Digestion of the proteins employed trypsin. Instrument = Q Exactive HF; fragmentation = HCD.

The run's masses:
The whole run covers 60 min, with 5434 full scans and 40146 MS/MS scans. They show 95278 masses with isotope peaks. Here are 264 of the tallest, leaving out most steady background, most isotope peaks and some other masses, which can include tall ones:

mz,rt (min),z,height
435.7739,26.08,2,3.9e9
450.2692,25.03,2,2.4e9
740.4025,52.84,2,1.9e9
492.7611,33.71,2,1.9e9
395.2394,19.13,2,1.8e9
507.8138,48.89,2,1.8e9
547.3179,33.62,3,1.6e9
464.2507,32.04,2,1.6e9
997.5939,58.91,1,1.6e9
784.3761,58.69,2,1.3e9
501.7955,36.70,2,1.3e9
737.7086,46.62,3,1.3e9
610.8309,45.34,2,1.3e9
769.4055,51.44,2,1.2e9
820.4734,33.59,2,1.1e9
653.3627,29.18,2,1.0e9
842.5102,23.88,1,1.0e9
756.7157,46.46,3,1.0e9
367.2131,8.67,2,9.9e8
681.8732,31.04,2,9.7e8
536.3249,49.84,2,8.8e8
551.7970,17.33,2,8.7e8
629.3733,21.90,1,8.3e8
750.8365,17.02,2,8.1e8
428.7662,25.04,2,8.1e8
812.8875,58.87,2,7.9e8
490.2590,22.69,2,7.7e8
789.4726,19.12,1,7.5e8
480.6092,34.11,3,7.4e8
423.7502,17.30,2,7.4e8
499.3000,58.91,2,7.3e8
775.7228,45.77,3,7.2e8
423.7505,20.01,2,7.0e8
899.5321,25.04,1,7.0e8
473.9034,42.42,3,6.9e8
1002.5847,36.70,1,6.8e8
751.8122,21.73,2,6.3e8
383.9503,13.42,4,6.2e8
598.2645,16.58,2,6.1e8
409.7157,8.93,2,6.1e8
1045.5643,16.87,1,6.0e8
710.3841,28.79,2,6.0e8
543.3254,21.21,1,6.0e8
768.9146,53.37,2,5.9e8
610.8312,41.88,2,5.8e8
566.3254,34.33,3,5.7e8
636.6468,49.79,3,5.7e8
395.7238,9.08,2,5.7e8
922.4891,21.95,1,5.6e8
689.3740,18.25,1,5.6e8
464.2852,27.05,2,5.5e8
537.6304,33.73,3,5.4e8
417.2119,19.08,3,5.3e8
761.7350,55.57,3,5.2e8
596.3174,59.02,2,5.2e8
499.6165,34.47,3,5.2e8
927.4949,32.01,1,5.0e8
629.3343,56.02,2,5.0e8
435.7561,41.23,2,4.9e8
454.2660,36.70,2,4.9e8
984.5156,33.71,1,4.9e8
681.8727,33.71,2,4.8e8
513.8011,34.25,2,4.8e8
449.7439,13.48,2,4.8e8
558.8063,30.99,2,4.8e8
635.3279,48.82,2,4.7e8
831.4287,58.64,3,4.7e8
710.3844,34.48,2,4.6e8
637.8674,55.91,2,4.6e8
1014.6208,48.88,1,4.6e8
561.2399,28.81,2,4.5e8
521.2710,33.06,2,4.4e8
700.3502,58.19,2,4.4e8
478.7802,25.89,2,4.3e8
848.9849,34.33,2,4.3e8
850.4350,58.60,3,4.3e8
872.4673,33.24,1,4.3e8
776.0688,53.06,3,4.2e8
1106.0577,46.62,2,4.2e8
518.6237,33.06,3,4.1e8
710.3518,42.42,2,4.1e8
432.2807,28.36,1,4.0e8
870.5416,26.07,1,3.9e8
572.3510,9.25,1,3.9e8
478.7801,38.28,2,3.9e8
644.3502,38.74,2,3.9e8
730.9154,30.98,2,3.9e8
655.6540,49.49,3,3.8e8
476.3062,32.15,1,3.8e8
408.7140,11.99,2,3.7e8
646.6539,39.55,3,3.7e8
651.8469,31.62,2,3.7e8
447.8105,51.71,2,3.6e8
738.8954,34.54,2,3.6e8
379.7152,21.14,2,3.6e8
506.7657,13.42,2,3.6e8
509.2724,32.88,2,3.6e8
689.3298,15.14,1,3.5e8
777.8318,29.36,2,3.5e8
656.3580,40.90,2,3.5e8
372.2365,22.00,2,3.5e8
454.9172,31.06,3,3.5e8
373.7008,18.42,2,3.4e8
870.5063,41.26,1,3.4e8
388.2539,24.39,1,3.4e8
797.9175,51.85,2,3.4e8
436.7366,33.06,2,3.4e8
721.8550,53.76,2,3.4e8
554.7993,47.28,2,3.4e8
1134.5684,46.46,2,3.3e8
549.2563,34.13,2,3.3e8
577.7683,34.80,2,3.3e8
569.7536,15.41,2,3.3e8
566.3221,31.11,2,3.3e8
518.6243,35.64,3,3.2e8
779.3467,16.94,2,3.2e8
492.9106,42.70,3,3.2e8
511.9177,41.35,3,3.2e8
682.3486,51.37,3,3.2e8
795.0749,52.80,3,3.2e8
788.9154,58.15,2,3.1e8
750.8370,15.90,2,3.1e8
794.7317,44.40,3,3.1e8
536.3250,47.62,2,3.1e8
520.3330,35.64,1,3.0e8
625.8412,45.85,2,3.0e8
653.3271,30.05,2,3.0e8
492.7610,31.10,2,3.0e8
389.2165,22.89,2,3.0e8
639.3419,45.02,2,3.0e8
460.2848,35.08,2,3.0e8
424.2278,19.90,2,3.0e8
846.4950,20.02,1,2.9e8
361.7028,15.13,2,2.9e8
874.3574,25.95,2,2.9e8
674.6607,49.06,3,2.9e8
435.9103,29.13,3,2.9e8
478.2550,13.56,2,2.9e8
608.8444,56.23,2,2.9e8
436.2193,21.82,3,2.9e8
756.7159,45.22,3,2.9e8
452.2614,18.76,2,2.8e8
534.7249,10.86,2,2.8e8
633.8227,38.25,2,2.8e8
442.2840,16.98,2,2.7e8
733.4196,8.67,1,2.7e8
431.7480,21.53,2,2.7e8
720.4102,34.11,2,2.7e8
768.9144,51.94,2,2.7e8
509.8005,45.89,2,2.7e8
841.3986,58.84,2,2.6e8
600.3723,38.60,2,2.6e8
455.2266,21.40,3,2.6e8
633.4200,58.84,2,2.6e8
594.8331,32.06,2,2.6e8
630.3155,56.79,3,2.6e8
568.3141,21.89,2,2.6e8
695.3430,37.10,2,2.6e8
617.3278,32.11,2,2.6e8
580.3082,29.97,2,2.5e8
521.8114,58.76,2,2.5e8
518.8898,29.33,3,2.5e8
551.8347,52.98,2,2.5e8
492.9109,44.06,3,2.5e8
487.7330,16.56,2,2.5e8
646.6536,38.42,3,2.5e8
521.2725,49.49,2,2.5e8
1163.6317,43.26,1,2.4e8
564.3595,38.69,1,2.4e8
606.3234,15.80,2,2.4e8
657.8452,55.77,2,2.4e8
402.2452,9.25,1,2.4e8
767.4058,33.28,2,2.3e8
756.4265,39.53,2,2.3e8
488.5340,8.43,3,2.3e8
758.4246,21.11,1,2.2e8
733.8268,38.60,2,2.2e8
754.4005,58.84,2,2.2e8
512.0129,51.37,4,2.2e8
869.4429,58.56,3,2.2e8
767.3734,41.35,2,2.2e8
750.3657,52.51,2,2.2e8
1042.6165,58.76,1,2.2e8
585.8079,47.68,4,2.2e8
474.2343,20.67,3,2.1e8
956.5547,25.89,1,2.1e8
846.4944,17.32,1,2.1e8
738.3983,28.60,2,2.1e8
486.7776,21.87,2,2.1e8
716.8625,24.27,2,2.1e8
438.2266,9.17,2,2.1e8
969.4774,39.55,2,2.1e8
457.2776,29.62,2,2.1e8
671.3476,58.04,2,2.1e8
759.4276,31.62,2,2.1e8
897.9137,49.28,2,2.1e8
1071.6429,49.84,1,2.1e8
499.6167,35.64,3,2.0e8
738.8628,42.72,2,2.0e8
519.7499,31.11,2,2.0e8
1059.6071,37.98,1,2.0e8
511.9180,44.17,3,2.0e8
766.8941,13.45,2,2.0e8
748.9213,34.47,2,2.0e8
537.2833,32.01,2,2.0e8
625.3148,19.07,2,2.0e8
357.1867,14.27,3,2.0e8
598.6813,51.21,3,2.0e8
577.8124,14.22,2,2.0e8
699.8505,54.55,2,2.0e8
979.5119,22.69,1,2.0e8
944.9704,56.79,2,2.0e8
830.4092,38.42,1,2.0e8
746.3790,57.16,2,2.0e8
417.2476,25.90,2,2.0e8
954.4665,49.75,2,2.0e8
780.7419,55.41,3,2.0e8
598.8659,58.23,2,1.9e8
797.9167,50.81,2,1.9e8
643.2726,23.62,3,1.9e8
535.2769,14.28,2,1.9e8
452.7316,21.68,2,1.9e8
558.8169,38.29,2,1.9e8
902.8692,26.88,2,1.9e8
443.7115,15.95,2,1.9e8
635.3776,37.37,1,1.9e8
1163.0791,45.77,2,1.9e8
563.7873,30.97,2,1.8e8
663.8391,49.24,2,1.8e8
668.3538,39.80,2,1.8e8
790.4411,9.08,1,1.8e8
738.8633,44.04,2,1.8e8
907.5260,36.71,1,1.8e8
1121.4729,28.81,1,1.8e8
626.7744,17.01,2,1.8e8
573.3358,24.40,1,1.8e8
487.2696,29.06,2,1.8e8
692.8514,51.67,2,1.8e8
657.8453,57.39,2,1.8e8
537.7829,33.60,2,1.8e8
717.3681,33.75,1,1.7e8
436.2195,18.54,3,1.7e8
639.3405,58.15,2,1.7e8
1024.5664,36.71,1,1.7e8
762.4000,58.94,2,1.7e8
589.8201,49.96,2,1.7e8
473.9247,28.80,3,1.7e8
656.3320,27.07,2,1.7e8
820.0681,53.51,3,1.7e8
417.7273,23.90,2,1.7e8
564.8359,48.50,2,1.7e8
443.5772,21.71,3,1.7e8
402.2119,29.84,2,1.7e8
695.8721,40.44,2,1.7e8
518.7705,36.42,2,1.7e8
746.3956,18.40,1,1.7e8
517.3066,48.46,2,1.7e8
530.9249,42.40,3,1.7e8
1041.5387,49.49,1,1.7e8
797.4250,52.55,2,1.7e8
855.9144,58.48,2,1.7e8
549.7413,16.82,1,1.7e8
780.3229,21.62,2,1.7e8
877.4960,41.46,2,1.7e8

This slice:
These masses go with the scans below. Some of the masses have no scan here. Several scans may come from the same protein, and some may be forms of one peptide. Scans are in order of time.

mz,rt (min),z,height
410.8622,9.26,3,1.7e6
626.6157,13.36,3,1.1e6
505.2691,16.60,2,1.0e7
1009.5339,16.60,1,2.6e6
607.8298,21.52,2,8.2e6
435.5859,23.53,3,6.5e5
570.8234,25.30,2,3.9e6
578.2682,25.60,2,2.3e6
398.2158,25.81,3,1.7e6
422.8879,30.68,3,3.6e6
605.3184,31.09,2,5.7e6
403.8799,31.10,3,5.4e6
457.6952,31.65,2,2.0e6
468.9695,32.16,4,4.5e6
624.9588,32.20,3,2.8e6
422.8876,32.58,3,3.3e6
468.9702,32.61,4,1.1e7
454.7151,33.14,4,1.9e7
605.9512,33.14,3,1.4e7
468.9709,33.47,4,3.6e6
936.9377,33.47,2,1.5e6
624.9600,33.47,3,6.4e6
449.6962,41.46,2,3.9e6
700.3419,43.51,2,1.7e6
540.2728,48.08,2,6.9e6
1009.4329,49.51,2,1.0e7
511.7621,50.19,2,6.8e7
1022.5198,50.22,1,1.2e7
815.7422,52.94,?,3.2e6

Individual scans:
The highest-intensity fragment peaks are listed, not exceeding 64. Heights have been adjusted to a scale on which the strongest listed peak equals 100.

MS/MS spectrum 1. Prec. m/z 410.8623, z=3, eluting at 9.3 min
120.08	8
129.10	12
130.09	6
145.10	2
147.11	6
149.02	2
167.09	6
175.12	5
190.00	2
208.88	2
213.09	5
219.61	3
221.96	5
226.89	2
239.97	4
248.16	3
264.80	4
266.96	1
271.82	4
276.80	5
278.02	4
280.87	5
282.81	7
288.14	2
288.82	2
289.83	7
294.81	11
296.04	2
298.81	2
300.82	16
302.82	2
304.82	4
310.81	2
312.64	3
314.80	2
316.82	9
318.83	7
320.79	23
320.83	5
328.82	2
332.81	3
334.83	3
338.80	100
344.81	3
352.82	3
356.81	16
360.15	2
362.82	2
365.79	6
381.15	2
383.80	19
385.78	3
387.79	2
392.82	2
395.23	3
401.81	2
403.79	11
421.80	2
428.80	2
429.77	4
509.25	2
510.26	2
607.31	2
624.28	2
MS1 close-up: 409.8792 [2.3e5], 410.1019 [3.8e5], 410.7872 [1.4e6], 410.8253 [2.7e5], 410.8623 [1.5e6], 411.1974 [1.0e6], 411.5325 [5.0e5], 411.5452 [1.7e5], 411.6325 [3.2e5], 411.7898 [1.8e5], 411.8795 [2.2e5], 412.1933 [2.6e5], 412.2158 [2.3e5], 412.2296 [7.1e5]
Ion assignments: 147.11 (y1 +K), 248.16 (y2 +T), 395.23 (y3 +F), 510.26 (y4 +D), 607.31 (y5 +P), 219.61 (b3^2 +DKH(+57.02)), 509.25 (b4 +A), 624.28 (b5 +D), 312.64 (b5^2), 129.10 (y1-H2O), 130.09 (y1-NH3), 120.08 (F immonium)
Putative peptide: DKH(+57.02)ADPDFTK
Match confidence: outside chance, 15%
Competing matches: D(+57.02)KHADPDFTK, outside chance, 10%; (+57.02)-DKHADPDFTK, outside chance, 5%
Localization is not certain.

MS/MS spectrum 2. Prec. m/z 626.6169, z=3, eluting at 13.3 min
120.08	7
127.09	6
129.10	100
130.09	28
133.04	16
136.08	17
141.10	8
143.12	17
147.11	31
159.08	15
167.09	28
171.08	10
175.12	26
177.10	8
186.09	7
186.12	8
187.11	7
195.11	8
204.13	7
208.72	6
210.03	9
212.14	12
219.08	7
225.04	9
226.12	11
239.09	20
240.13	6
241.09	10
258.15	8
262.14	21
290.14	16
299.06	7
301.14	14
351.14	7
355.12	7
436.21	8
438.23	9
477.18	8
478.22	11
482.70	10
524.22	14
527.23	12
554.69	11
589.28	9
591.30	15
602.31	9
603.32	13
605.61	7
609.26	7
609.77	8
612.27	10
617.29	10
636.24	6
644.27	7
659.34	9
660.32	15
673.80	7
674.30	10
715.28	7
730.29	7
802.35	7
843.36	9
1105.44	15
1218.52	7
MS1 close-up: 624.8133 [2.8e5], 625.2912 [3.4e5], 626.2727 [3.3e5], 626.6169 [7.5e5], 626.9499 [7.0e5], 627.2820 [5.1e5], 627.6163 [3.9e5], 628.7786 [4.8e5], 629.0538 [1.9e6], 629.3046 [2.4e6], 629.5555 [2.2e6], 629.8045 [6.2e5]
Ion assignments: 147.11 (y1 +K), 262.14 (y2 +D), 478.22 (y4 +SE), 591.30 (y5 +L), 1105.44 (y8 +C(+57.02)C(+57.02)H(+57.02)), 1218.52 (y9 +I), 609.77 (y9^2), 673.80 (y11^2 +GA), 589.28 (b6), 660.32 (b7 +A), 644.27 (b11^2), 129.10 (y1-H2O), 130.09 (y1-NH3), 212.14 (b2-CH4SO), 133.04 (C(cam) immonium), 674.30 (y11^2 13C)
Putative peptide: KM(+15.99)ANAGAIC(+57.02)C(+57.02)H(+57.02)LSEDK
Match confidence: probable, 90%

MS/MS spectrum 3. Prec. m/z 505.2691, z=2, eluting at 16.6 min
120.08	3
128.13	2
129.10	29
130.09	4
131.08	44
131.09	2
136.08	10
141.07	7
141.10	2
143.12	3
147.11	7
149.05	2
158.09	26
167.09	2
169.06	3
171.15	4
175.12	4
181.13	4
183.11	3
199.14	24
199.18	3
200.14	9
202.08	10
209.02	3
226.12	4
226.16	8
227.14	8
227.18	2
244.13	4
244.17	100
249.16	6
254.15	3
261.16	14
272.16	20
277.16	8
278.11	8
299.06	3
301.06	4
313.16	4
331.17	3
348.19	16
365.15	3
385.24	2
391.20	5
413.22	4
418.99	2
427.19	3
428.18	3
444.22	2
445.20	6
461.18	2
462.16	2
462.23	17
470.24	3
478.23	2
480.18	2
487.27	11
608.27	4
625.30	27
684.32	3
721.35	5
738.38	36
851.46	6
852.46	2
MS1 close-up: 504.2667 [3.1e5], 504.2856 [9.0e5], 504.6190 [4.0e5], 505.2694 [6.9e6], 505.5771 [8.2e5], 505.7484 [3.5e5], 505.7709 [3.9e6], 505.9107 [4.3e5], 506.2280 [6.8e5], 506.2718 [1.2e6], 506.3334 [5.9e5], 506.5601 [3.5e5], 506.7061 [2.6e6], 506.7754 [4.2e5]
Ion assignments: 147.11 (y1 +K), 261.16 (y2 +N), 348.19 (y3 +S), 462.23 (y4 +N), 625.30 (y5 +Y), 738.38 (y6 +I), 851.46 (y7 +L), 272.16 (b2 +(+57.02)-TL), 385.24 (b3 +I), 129.10 (y1-H2O), 130.09 (y1-NH3), 444.22 (y4-H2O), 445.20 (y4-NH3), 608.27 (y5-NH3), 721.35 (y6-NH3), 254.15 (b2-H2O), 131.08 (a1), 244.17 (a2), 199.18 (internal LI-CO), 202.08 (internal NS), 227.18 (internal LI), 249.16 (internal IY-CO), 277.16 (internal IY), 278.11 (internal YN), 365.15 (internal YNS), 391.20 (internal IYN), 478.23 (internal IYNS), 136.08 (Y immonium)
Putative peptide: (+57.02)-TLIYNSNK
Match confidence: probable, 85%

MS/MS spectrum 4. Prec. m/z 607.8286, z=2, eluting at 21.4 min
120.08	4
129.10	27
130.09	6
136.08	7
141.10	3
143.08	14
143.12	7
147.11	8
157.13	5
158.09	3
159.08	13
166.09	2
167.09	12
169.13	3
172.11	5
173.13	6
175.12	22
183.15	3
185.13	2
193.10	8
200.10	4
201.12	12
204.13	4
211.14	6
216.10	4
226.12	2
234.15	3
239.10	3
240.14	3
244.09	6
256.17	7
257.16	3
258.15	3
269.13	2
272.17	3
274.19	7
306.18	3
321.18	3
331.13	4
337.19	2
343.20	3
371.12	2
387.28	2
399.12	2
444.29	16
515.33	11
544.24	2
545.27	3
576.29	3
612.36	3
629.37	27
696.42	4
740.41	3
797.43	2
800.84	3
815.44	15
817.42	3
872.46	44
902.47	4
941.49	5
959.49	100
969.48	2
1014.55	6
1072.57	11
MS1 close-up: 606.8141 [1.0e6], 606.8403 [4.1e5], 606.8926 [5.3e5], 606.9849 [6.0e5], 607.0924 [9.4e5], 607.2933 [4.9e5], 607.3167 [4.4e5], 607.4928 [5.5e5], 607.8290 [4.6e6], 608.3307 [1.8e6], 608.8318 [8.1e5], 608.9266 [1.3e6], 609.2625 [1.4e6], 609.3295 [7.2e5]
Ion assignments: 175.12 (y1 +R), 274.19 (y2 +V), 387.28 (y3 +L), 444.29 (y4 +G), 515.33 (y5 +A), 629.37 (y6 +N), 815.44 (y7 +E(+57.02)), 872.46 (y8 +G), 959.49 (y9 +S), 1072.57 (y10 +I), 143.08 (b2 +AA), 256.17 (b3 +I), 343.20 (b4 +S), 158.09 (y1-NH3), 797.43 (y7-H2O), 157.13 (internal AI-CO), 173.13 (internal IS-CO), 185.13 (internal AI), 201.12 (internal IS), 216.10 (internal GE(+57.02)-CO), 244.09 (internal GE(+57.02)), 258.15 (internal ISG), 331.13 (internal SGE(+57.02))
Putative peptide: AAISGE(+57.02)NAGLVR
Match confidence: probable, 90%

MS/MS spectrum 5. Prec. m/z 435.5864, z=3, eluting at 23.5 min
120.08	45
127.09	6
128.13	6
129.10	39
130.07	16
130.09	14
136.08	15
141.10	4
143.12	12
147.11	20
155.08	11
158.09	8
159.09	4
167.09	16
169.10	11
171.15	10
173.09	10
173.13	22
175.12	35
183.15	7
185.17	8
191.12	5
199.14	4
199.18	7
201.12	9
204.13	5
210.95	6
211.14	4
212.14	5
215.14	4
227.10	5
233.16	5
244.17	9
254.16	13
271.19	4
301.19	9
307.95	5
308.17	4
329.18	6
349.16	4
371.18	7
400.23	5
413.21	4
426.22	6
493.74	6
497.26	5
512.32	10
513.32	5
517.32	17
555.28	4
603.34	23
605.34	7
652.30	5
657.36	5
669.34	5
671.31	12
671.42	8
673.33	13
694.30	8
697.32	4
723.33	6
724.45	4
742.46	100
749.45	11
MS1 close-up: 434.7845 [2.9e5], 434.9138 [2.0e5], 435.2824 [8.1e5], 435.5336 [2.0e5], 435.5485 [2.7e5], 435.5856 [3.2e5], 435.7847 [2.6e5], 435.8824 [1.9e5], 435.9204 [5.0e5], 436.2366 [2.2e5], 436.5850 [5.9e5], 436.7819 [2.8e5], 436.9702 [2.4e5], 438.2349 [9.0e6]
Ion assignments: 175.12 (y1 +R), 513.32 (y4 +PQL), 517.32 (y9^2), 603.34 (y10^2 +D(+57.02)), 158.09 (y1-NH3), 749.45 (y6-NH3)
Putative peptide: VD(+57.02)GPLPRPQLR
Match confidence: outside chance, 35%

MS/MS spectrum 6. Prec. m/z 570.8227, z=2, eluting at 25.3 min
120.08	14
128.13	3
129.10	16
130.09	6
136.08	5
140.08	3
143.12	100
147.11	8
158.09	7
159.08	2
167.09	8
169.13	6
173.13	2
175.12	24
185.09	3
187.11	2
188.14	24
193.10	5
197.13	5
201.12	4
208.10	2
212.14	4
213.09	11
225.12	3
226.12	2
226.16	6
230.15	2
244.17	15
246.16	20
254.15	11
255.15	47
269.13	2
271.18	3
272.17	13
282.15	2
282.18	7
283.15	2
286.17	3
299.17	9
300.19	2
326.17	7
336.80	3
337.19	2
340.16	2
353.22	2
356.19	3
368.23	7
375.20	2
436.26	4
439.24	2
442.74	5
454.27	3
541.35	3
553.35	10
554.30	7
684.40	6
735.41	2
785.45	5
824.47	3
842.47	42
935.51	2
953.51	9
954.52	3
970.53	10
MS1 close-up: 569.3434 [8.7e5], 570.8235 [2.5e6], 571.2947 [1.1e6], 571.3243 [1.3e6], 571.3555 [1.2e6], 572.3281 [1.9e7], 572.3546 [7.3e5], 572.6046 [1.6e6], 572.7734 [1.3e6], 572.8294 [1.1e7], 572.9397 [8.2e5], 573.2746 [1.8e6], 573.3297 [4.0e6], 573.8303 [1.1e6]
Ion assignments: 175.12 (y1 +R), 246.16 (y2 +A), 375.20 (y3 +E), 286.17 (y5^2 +PV), 684.40 (y6 +L), 785.45 (y7 +T), 842.47 (y8 +G), 970.53 (y9 +Q), 299.17 (b2 +(+57.02)-LQ), 356.19 (b3 +G), 158.09 (y1-NH3), 554.30 (y5-NH3), 824.47 (y8-H2O), 953.51 (y9-NH3), 282.15 (b2-NH3), 439.24 (b4-H2O), 143.12 (a1), 271.18 (a2), 159.08 (internal GT), 169.13 (internal PV-CO), 197.13 (internal PV), 326.17 (internal PVE)
Putative peptide: (+57.02)-LQGTLPVEAR
Match confidence: probable, 85%

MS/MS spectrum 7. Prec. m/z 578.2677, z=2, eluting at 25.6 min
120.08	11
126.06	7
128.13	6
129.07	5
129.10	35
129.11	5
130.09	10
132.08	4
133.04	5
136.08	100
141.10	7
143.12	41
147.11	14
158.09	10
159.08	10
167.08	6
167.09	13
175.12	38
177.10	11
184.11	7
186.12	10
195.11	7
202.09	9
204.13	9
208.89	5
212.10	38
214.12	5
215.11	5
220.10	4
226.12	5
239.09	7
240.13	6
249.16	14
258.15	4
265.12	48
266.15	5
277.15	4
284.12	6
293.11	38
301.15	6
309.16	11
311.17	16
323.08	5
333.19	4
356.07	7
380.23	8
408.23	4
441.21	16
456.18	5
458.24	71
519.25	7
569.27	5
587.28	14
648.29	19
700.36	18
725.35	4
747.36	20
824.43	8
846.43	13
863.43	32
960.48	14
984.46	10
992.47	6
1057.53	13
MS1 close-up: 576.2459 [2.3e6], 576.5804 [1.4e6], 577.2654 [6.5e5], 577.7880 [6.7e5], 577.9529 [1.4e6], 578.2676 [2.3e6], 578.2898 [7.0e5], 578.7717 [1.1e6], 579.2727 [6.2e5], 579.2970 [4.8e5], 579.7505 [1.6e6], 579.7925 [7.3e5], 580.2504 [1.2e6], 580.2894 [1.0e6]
Ion assignments: 175.12 (y1 +R), 458.24 (y4 +PGE), 587.28 (y5 +E), 700.36 (y6 +L), 863.43 (y7 +Y), 992.47 (y8 +E), 293.11 (b2 +YE), 456.18 (b3 +Y), 158.09 (y1-NH3), 441.21 (y4-NH3), 265.12 (a2), 249.16 (internal YL-CO), 277.15 (internal YL), 284.12 (internal EPG), 129.11 (R immonium), 136.08 (Y immonium)
Putative peptide: YEYLEPGER
Match confidence: secure, 99%

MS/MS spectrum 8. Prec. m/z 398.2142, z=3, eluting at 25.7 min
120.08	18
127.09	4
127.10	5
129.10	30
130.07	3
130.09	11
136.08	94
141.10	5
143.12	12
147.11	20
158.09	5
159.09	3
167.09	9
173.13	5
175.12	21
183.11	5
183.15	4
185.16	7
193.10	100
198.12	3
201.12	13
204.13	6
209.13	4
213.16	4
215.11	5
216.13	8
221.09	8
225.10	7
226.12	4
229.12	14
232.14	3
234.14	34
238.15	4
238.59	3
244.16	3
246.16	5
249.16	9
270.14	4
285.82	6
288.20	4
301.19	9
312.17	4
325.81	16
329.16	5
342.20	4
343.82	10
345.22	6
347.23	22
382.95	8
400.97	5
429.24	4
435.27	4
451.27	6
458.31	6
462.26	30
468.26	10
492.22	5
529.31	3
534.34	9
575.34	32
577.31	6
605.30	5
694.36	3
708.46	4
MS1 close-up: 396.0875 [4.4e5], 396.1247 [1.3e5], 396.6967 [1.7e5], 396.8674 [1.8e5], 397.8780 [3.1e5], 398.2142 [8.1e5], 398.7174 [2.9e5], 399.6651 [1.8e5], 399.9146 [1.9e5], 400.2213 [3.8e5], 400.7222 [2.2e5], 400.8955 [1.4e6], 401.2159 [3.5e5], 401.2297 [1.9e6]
Ion assignments: 175.12 (y1 +R), 288.20 (y2 +I), 451.27 (y3 +Y), 329.16 (b2 +RD(+57.02)), 492.22 (b3 +Y), 605.30 (b4 +L), 158.09 (y1-NH3), 577.31 (a4), 136.08 (Y immonium)
Putative peptide: RD(+57.02)YLHYIR
Match confidence: uncertain, 60%
Competing matches: (+57.02)-RDYLHYIR, outside chance, 10%; KC(+57.02)LTDLEVSK, outside chance, 5%

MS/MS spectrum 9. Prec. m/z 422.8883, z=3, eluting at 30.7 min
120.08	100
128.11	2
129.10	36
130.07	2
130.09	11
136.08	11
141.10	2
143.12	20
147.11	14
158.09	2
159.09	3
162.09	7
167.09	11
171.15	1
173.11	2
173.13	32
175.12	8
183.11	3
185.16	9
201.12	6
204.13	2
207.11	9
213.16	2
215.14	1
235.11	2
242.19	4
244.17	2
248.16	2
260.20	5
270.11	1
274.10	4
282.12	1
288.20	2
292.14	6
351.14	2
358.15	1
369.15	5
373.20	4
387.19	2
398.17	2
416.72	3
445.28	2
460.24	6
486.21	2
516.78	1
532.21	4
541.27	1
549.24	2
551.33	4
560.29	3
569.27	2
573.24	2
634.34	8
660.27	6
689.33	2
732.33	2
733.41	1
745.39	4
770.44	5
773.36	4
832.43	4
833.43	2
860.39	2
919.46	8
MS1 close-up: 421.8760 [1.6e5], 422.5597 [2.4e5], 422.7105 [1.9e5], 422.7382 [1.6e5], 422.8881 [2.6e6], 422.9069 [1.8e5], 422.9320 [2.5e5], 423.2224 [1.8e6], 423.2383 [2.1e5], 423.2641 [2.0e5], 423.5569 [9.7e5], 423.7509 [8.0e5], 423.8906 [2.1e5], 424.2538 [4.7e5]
Ion assignments: 147.11 (y1 +K), 260.20 (y2 +L), 551.33 (y4 +YQ), 745.39 (y5 +H(+57.02)), 373.20 (y5^2), 832.43 (y6 +S), 416.72 (y6^2), 919.46 (y7 +S), 460.24 (y7^2), 516.78 (y8^2 +I), 560.29 (y9^2 +S), 235.11 (b2 +FS), 129.10 (y1-H2O), 130.09 (y1-NH3), 242.19 (y2-H2O), 207.11 (a2), 173.13 (internal SI-CO), 183.11 (internal SI-H2O), 201.12 (internal SI), 282.12 (internal SH(+57.02)), 351.14 (internal SSH(+57.02)-H2O), 358.15 (internal H(+57.02)Y), 369.15 (internal SSH(+57.02)), 486.21 (internal H(+57.02)YQ), 532.21 (internal SSH(+57.02)Y), 573.24 (internal SH(+57.02)YQ), 120.08 (F immonium), 136.08 (Y immonium)
Putative peptide: FSISSH(+57.02)YQLK
Match confidence: favoured, 75%

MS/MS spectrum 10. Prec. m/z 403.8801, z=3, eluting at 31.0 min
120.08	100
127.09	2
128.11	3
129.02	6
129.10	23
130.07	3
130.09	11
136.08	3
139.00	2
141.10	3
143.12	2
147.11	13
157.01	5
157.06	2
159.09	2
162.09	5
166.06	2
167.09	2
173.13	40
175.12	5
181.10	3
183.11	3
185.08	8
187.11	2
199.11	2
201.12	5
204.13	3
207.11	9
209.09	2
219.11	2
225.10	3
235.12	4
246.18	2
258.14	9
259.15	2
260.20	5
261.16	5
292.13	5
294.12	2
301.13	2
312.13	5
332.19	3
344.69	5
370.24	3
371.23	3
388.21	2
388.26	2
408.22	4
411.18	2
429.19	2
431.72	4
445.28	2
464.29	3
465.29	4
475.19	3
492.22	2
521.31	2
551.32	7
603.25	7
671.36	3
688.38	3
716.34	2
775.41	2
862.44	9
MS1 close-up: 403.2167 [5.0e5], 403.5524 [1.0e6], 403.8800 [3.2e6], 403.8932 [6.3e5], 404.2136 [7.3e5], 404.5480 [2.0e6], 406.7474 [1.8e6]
Ion assignments: 147.11 (y1 +K), 260.20 (y2 +L), 388.26 (y3 +Q), 551.32 (y4 +Y), 688.38 (y5 +H), 344.69 (y5^2), 775.41 (y6 +S), 388.21 (y6^2), 862.44 (y7 +S), 431.72 (y7^2), 129.10 (y1-H2O), 130.09 (y1-NH3), 370.24 (y3-H2O), 371.23 (y3-NH3), 207.11 (a2), 173.13 (internal SI-CO), 183.11 (internal SI-H2O), 201.12 (internal SI), 225.10 (internal SH), 294.12 (internal SSH-H2O), 301.13 (internal HY), 312.13 (internal SSH), 429.19 (internal HYQ), 475.19 (internal SSHY), 120.08 (F immonium), 136.08 (Y immonium)
Putative peptide: FSISSHYQLK
Match confidence: secure, 99%

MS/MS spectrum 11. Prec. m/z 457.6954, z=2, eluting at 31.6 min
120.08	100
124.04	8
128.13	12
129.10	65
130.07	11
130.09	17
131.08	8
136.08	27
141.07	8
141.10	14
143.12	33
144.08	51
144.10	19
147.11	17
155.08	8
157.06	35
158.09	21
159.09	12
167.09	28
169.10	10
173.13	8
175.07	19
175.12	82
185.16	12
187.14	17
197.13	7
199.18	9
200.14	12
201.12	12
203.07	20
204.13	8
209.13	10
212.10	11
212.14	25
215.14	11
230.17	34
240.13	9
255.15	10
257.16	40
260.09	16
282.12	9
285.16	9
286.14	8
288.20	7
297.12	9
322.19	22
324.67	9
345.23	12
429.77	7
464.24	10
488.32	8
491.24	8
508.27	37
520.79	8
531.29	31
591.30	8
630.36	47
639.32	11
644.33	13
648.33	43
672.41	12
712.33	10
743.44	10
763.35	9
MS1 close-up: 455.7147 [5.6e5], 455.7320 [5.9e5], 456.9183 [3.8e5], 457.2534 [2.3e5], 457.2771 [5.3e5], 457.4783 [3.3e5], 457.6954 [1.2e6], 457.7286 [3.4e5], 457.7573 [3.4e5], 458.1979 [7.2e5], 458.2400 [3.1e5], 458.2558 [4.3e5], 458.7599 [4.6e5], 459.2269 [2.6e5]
Ion assignments: 175.12 (y1 +R), 322.19 (y2 +F), 508.27 (y3 +W), 712.33 (y5 +GM(+15.99)), 203.07 (b2 +SD), 260.09 (b3 +G), 158.09 (y1-NH3), 491.24 (y3-NH3), 591.30 (y4-CH4SO), 648.33 (y5-CH4SO), 763.35 (y6-CH4SO), 175.07 (a2), 120.08 (F immonium), 159.09 (W immonium)
Putative peptide: SDGM(+15.99)WFR
Match confidence: probable, 95%

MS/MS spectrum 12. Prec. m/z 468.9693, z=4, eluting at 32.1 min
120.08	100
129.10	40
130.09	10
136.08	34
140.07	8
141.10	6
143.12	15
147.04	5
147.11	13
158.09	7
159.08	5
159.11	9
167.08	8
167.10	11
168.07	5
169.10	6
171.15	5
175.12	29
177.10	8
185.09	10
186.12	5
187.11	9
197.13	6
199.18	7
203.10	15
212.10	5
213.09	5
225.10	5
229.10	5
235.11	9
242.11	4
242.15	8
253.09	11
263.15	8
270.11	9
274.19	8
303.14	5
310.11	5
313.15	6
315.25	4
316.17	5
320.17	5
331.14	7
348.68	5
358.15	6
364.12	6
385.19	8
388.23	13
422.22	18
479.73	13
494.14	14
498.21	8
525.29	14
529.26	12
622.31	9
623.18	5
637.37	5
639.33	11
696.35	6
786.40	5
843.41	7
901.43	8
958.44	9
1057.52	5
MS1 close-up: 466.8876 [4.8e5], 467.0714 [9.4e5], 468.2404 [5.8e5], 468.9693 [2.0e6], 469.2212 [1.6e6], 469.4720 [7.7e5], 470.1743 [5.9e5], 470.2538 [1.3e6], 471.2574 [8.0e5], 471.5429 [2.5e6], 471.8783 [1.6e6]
Ion assignments: 175.12 (y1 +R), 274.19 (y2 +V), 388.23 (y3 +N), 525.29 (y4 +H), 263.15 (y4^2), 639.33 (y5 +N), 320.17 (y5^2), 786.40 (y6 +F), 958.44 (y7 +D(+57.02)), 479.73 (y7^2), 1057.52 (y8 +V), 529.26 (y8^2), 622.31 (y10^2 +SV), 158.09 (y1-NH3), 385.19 (y6-NH3^2), 213.09 (b2-H2O), 203.10 (a2), 159.11 (internal SV-CO), 169.10 (internal SV-H2O), 187.11 (internal SV), 225.10 (internal DH-CO), 235.11 (internal FS), 253.09 (internal DH), 120.08 (F immonium)
Putative peptide: TEDHFSVVD(+57.02)FNHNVR
Match confidence: uncertain, 55%

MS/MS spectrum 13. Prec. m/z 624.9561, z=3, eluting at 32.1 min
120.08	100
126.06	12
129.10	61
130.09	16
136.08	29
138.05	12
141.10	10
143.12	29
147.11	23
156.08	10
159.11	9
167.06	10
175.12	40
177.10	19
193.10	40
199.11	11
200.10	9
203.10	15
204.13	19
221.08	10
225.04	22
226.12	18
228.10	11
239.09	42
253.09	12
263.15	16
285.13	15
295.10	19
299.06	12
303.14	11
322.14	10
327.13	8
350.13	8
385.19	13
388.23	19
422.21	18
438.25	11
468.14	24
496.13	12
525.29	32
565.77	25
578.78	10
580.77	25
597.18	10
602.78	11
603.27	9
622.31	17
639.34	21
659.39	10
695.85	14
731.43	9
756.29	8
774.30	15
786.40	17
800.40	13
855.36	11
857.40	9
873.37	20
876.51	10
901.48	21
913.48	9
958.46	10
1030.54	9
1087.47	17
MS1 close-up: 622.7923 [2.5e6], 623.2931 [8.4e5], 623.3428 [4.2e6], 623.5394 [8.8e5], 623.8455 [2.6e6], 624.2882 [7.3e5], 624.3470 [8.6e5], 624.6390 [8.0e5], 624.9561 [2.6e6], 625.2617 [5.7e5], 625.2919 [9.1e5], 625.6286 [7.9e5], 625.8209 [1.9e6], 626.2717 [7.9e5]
Ion assignments: none
Putative peptide: unidentified

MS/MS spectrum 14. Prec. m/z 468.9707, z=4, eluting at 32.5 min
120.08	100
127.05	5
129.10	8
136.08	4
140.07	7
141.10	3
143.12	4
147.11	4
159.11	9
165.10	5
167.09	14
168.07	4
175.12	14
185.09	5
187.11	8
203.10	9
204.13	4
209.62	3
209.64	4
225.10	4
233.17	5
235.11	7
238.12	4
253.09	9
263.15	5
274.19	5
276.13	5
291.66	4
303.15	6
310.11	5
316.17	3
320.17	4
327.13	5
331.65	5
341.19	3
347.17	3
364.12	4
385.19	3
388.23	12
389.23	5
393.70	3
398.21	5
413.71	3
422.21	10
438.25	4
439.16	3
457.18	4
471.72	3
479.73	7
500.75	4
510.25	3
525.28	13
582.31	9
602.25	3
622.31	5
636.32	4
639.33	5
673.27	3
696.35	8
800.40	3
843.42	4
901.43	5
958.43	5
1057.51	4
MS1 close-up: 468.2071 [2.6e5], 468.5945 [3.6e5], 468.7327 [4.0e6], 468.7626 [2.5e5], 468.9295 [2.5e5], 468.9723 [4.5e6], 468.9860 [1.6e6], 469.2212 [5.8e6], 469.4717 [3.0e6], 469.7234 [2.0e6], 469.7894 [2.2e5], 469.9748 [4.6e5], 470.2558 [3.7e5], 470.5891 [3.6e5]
Ion assignments: 175.12 (y1 +R), 274.19 (y2 +V), 388.23 (y3 +N), 582.31 (y4 +H(+57.02)), 291.66 (y4^2), 696.35 (y5 +N), 843.42 (y6 +F), 422.21 (y6^2), 479.73 (y7^2 +D), 1057.51 (y8 +V), 622.31 (y10^2 +SV), 413.71 (y6-NH3^2), 203.10 (a2), 159.11 (internal SV-CO), 187.11 (internal SV), 225.10 (internal DH-CO), 235.11 (internal FS), 253.09 (internal DH), 120.08 (F immonium)
Putative peptide: TEDHFSVVDFNH(+57.02)NVR
Match confidence: uncertain, 55%
Competing matches: TEDHFSVVD(+57.02)FNHNVR, outside chance, 5%
Localization is not certain.

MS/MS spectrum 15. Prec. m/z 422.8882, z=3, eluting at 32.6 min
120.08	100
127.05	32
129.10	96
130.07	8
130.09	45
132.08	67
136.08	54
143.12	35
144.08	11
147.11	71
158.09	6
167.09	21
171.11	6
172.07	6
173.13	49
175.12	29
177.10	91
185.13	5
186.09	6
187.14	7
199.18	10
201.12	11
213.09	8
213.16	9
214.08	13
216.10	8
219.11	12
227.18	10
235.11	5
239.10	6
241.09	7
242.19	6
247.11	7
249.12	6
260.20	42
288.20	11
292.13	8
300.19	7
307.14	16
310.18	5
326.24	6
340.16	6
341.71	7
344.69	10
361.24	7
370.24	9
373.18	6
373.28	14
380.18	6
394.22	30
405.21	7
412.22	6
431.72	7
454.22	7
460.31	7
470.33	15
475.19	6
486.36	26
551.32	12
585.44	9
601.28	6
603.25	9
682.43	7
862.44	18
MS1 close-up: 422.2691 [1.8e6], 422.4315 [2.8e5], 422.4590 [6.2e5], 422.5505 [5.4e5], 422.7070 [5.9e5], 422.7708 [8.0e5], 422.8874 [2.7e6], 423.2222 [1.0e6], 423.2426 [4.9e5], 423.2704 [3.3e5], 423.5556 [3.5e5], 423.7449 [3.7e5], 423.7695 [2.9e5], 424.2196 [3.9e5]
Relative to scan 10, the neutral mass is about 57.02 Da heavier. Shared peaks include scan 10's y1, y2, y4, y5^2, y7 and y7^2.
Ion assignments: 147.11 (y1 +K), 260.20 (y2 +L), 551.32 (y4 +YQ), 344.69 (y5^2 +H), 862.44 (y7 +SS), 431.72 (y7^2), 292.13 (b2 +(+57.02)-FS), 405.21 (b3 +I), 129.10 (y1-H2O), 130.09 (y1-NH3), 242.19 (y2-H2O), 370.24 (y3-H2O), 177.10 (a1), 475.19 (internal SSHY), 120.08 (F immonium), 136.08 (Y immonium)
Putative peptide: (+57.02)-FSISSHYQLK
Match confidence: favoured, 70%

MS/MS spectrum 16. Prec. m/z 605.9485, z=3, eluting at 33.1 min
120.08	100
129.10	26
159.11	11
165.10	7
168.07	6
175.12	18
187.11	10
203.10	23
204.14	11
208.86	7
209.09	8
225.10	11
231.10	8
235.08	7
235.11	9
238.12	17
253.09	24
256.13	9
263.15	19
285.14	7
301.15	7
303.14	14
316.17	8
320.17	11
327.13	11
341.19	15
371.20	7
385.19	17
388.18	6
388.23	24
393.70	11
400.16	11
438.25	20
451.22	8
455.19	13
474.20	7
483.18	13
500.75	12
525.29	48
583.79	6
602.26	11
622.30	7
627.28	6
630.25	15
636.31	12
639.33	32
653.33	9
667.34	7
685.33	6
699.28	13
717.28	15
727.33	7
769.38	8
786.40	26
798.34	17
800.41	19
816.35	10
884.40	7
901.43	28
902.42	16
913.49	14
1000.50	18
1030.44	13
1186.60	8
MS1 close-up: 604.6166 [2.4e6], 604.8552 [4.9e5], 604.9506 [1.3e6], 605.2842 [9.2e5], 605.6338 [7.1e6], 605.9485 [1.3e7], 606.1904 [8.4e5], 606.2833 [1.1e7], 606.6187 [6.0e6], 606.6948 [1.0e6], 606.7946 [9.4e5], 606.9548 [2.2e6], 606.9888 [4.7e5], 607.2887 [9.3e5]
Ion assignments: 175.12 (y1 +R), 388.23 (y3 +NV), 525.29 (y4 +H), 263.15 (y4^2), 639.33 (y5 +N), 320.17 (y5^2), 786.40 (y6 +F), 393.70 (y6^2), 901.43 (y7 +D), 451.22 (y7^2), 1000.50 (y8 +V), 500.75 (y8^2), 1186.60 (y10 +SV), 667.34 (y11^2 +F), 231.10 (b2 +TE), 483.18 (b4 +DH), 630.25 (b5 +F), 717.28 (b6 +S), 816.35 (b7 +V), 1030.44 (b9 +VD), 371.20 (y3-NH3), 622.30 (y5-NH3), 769.38 (y6-NH3), 385.19 (y6-NH3^2), 884.40 (y7-NH3), 699.28 (b6-H2O), 798.34 (b7-H2O), 203.10 (a2), 455.19 (a4), 602.26 (a5), 159.11 (internal SV-CO), 187.11 (internal SV), 225.10 (internal DH-CO), 235.11 (internal FS), 253.09 (internal DH), 285.14 (internal HF), 400.16 (internal DHF), 120.08 (F immonium)
Putative peptide: TEDHFSVVDFNHNVR
Match confidence: probable, 90%

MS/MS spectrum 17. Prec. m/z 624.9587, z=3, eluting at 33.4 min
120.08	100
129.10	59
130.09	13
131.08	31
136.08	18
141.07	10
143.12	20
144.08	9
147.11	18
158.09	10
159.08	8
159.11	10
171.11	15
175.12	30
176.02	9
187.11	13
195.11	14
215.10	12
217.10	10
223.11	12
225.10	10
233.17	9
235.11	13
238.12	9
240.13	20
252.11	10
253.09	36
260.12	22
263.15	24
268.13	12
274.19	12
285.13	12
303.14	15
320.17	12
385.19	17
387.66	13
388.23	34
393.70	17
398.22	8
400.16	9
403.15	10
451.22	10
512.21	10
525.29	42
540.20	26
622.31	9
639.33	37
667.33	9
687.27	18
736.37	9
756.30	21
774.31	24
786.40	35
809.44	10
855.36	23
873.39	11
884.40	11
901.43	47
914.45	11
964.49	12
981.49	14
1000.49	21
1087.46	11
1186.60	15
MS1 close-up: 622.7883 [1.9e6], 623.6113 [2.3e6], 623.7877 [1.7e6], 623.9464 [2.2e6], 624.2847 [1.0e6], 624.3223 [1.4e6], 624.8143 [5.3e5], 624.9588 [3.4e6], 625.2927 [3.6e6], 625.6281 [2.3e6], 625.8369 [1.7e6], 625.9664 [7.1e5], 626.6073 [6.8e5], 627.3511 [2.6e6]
Compared with scan 16, the neutral mass is about 57.03 Da heavier. Shared peaks include scan 16's y5^2, y6, y6^2, y7, y7^2, y8, y10 and y11^2. Shifted by that mass: scan 16's b4 to 540.20, b5 to 687.27, b6 to 774.31, b7 to 873.39, b9 to 1087.46.
Ion assignments: 175.12 (y1 +R), 274.19 (y2 +V), 388.23 (y3 +N), 525.29 (y4 +H), 263.15 (y4^2), 639.33 (y5 +N), 320.17 (y5^2), 786.40 (y6 +F), 393.70 (y6^2), 901.43 (y7 +D), 451.22 (y7^2), 1000.49 (y8 +V), 1186.60 (y10 +SV), 667.33 (y11^2 +F), 159.08 (b1 +(+57.02)-T), 403.15 (b3 +ED), 540.20 (b4 +H), 687.27 (b5 +F), 774.31 (b6 +S), 387.66 (b6^2), 873.39 (b7 +V), 1087.46 (b9 +VD), 158.09 (y1-NH3), 622.31 (y5-NH3), 385.19 (y6-NH3^2), 884.40 (y7-NH3), 756.30 (b6-H2O), 855.36 (b7-H2O), 131.08 (a1), 260.12 (a2), 512.21 (a4), 159.11 (internal SV-CO), 187.11 (internal SV), 215.10 (internal VD), 217.10 (internal FS-H2O), 225.10 (internal DH-CO), 235.11 (internal FS), 252.11 (internal NH), 253.09 (internal DH), 285.13 (internal HF), 400.16 (internal DHF), 120.08 (F immonium)
Putative peptide: (+57.02)-TEDHFSVVDFNHNVR
Match confidence: probable, 90%

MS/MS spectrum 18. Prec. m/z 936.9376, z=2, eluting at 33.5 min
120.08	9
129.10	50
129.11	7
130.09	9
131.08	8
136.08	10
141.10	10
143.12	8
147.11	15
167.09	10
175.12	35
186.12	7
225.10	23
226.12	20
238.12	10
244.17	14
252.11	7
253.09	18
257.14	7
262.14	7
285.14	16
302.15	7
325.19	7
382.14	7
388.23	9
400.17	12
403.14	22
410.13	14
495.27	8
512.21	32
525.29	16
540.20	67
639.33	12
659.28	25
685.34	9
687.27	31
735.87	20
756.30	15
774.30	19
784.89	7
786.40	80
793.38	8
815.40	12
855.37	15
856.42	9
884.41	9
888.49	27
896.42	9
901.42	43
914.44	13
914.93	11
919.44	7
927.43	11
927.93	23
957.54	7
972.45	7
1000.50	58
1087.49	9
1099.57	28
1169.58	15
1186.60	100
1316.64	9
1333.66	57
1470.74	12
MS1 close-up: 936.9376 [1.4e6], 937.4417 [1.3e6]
The same neutral mass as scan 17, in a different charge state and at about the same time. The peaks in common include that scan's y1, y3, y4, y5, y6, y7, y8 and y10.
Ion assignments: 175.12 (y1 +R), 388.23 (y3 +NV), 525.29 (y4 +H), 639.33 (y5 +N), 786.40 (y6 +F), 901.42 (y7 +D), 1000.50 (y8 +V), 1099.57 (y9 +V), 1186.60 (y10 +S), 1333.66 (y11 +F), 1470.74 (y12 +H), 735.87 (y12^2), 793.38 (y13^2 +D), 403.14 (b3 +(+57.02)-TED), 540.20 (b4 +H), 687.27 (b5 +F), 774.30 (b6 +S), 972.45 (b8 +VV), 884.41 (y7-NH3), 1169.58 (y10-NH3), 1316.64 (y11-NH3), 756.30 (b6-H2O), 855.37 (b7-H2O), 131.08 (a1), 512.21 (a4), 659.28 (a5), 927.93 (parent-H2O^2), 225.10 (internal DH-CO), 252.11 (internal NH), 253.09 (internal DH), 257.14 (internal HF-CO), 285.14 (internal HF), 120.08 (F immonium), 129.11 (R immonium)
Putative peptide: (+57.02)-TEDHFSVVDFNHNVR
Match confidence: favoured, 70%
Competing matches: TE(+57.02)DHFSVVDFNHNVR, outside chance, 5%
Localization is not certain.

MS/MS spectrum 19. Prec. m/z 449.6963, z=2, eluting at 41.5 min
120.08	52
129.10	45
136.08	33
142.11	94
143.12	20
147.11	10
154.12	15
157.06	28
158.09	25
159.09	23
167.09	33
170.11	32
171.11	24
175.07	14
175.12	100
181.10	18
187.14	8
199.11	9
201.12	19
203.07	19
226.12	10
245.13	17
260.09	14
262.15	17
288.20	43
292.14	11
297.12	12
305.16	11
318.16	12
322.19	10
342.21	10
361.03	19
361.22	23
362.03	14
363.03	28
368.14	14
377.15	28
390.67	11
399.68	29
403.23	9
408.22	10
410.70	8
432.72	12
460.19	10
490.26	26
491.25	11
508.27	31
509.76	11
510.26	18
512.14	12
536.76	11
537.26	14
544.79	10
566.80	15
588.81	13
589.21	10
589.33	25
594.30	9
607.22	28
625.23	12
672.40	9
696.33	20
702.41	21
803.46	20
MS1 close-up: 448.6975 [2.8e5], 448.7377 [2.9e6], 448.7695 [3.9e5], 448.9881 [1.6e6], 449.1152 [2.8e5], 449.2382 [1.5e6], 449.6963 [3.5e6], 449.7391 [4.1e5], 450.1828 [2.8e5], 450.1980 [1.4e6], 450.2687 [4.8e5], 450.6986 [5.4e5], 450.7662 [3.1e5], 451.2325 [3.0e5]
Against scan 11, the neutral mass is about 16.00 Da lighter. The peaks in common include that scan's b2, b3, y1, y2 and y3. Shifted by that mass: that scan's y5 to 696.33.
Ion assignments: 175.12 (y1 +R), 322.19 (y2 +F), 508.27 (y3 +W), 696.33 (y5 +GM), 203.07 (b2 +SD), 260.09 (b3 +G), 158.09 (y1-NH3), 305.16 (y2-NH3), 175.07 (a2), 120.08 (F immonium), 159.09 (W immonium)
Putative peptide: SDGMWFR
Match confidence: secure, 98%

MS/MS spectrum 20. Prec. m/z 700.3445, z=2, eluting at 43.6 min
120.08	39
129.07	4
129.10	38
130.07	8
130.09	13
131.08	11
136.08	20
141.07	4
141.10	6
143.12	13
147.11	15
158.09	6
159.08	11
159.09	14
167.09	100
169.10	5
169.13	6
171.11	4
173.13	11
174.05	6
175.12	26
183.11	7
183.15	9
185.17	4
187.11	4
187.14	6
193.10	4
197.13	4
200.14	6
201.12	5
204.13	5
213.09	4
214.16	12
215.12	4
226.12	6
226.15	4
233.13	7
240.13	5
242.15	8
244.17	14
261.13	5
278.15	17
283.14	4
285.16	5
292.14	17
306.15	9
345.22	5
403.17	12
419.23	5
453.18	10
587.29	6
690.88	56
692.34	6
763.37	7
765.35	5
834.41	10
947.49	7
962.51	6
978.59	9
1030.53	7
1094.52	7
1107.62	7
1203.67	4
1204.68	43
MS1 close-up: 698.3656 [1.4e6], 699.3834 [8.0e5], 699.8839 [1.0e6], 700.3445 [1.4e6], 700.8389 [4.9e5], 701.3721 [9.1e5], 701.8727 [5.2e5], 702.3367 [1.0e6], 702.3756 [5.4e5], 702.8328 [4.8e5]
Ion assignments: 147.11 (y1 +K), 419.23 (y4 +NGT), 692.34 (y6 +SW), 763.37 (y7 +A), 834.41 (y8 +A), 947.49 (y9 +L), 1094.52 (y10 +M(+15.99)), 159.08 (b1 +(+57.02)-T), 306.15 (b2 +F), 453.18 (b3 +M(+15.99)), 129.10 (y1-H2O), 130.09 (y1-NH3), 587.29 (y5-H2O), 1030.53 (y10-CH4SO), 131.08 (a1), 278.15 (a2), 120.08 (F immonium), 159.09 (W immonium)
Putative peptide: (+57.02)-TFM(+15.99)LAASWNGTK
Match confidence: probable, 85%

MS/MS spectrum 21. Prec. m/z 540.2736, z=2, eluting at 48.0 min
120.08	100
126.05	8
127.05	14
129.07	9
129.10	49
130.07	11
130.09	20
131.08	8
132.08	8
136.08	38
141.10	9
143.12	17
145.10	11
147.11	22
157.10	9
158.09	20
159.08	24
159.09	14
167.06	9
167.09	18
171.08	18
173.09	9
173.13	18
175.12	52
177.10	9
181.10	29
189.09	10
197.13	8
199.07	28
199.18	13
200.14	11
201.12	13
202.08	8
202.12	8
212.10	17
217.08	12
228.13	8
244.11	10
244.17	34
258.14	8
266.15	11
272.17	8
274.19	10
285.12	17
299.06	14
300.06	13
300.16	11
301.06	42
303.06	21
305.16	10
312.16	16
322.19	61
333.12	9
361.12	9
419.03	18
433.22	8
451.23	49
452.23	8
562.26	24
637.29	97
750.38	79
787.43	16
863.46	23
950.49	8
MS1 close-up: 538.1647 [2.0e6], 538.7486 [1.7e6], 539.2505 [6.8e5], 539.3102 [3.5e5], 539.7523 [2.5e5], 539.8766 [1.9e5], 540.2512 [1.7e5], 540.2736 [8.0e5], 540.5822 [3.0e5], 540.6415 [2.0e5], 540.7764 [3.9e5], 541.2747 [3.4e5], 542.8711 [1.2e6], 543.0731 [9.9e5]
Ion assignments: 175.12 (y1 +R), 322.19 (y2 +F), 451.23 (y3 +E), 637.29 (y4 +E(+57.02)), 750.38 (y5 +L), 863.46 (y6 +L), 950.49 (y7 +S), 217.08 (b2 +ES), 158.09 (y1-NH3), 305.16 (y2-NH3), 433.22 (y3-H2O), 199.07 (b2-H2O), 312.16 (b3-H2O), 189.09 (a2), 173.13 (internal SL-CO), 201.12 (internal SL), 300.16 (internal LE(+57.02)), 120.08 (F immonium)
Putative peptide: ESLLE(+57.02)EFR
Match confidence: favoured, 75%

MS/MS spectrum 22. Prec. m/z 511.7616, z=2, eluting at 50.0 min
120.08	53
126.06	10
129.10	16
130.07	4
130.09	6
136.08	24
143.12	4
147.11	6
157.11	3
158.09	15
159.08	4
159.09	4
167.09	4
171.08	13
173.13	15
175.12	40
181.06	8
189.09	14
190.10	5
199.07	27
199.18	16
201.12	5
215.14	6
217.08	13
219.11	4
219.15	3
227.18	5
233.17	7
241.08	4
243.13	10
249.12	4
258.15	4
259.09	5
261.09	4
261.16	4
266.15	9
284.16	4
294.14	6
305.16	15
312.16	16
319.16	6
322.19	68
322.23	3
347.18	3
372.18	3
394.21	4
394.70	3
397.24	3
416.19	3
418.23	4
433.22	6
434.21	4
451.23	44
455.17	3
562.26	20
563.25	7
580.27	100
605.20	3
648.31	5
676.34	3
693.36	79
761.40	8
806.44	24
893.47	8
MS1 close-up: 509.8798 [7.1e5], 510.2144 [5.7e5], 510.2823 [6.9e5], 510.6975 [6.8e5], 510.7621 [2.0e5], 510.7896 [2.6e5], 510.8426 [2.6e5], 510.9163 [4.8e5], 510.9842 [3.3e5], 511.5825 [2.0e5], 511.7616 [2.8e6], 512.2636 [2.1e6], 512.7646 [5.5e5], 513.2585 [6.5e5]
Ion assignments: 175.12 (y1 +R), 322.19 (y2 +F), 451.23 (y3 +E), 580.27 (y4 +E), 693.36 (y5 +L), 347.18 (y5^2), 806.44 (y6 +L), 893.47 (y7 +S), 217.08 (b2 +ES), 157.11 (y1-H2O), 158.09 (y1-NH3), 305.16 (y2-NH3), 433.22 (y3-H2O), 562.26 (y4-H2O), 563.25 (y4-NH3), 199.07 (b2-H2O), 312.16 (b3-H2O), 189.09 (a2), 173.13 (internal SL-CO), 199.18 (internal LL-CO), 201.12 (internal SL), 215.14 (internal LE-CO), 227.18 (internal LL), 241.08 (internal EE-H2O), 243.13 (internal LE), 259.09 (internal EE), 372.18 (internal LEE), 120.08 (F immonium)
Putative peptide: ESLLEEFR
Match confidence: secure, 99%

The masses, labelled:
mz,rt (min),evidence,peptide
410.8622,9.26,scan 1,DKH(+57.02)ADPDFTK (only a guess)
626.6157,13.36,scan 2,KM(+15.99)ANAGAIC(+57.02)C(+57.02)H(+57.02)LSEDK
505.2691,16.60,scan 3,(+57.02)-TLIYNSNK
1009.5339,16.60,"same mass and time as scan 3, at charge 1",(+57.02)-TLIYNSNK
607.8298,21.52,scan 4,AAISGE(+57.02)NAGLVR
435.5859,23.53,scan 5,VD(+57.02)GPLPRPQLR (only a guess)
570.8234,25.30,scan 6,(+57.02)-LQGTLPVEAR
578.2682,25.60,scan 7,YEYLEPGER
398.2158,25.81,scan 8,RD(+57.02)YLHYIR (uncertain)
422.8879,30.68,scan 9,FSISSH(+57.02)YQLK (uncertain)
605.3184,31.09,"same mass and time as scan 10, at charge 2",FSISSHYQLK
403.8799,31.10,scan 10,FSISSHYQLK
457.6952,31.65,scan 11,SDGM(+15.99)WFR
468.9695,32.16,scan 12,TEDHFSVVD(+57.02)FNHNVR (uncertain)
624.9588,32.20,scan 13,not assigned
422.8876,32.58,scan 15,(+57.02)-FSISSHYQLK (uncertain)
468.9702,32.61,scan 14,TEDHFSVVDFNH(+57.02)NVR (uncertain)
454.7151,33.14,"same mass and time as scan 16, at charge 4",TEDHFSVVDFNHNVR
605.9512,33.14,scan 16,TEDHFSVVDFNHNVR
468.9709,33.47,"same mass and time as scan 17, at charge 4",(+57.02)-TEDHFSVVDFNHNVR
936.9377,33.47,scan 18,(+57.02)-TEDHFSVVDFNHNVR (uncertain)
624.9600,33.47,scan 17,(+57.02)-TEDHFSVVDFNHNVR
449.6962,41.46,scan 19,SDGMWFR
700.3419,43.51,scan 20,(+57.02)-TFM(+15.99)LAASWNGTK
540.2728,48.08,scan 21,ESLLE(+57.02)EFR (uncertain)
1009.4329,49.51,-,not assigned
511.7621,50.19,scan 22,ESLLEEFR
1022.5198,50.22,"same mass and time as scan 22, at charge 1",ESLLEEFR
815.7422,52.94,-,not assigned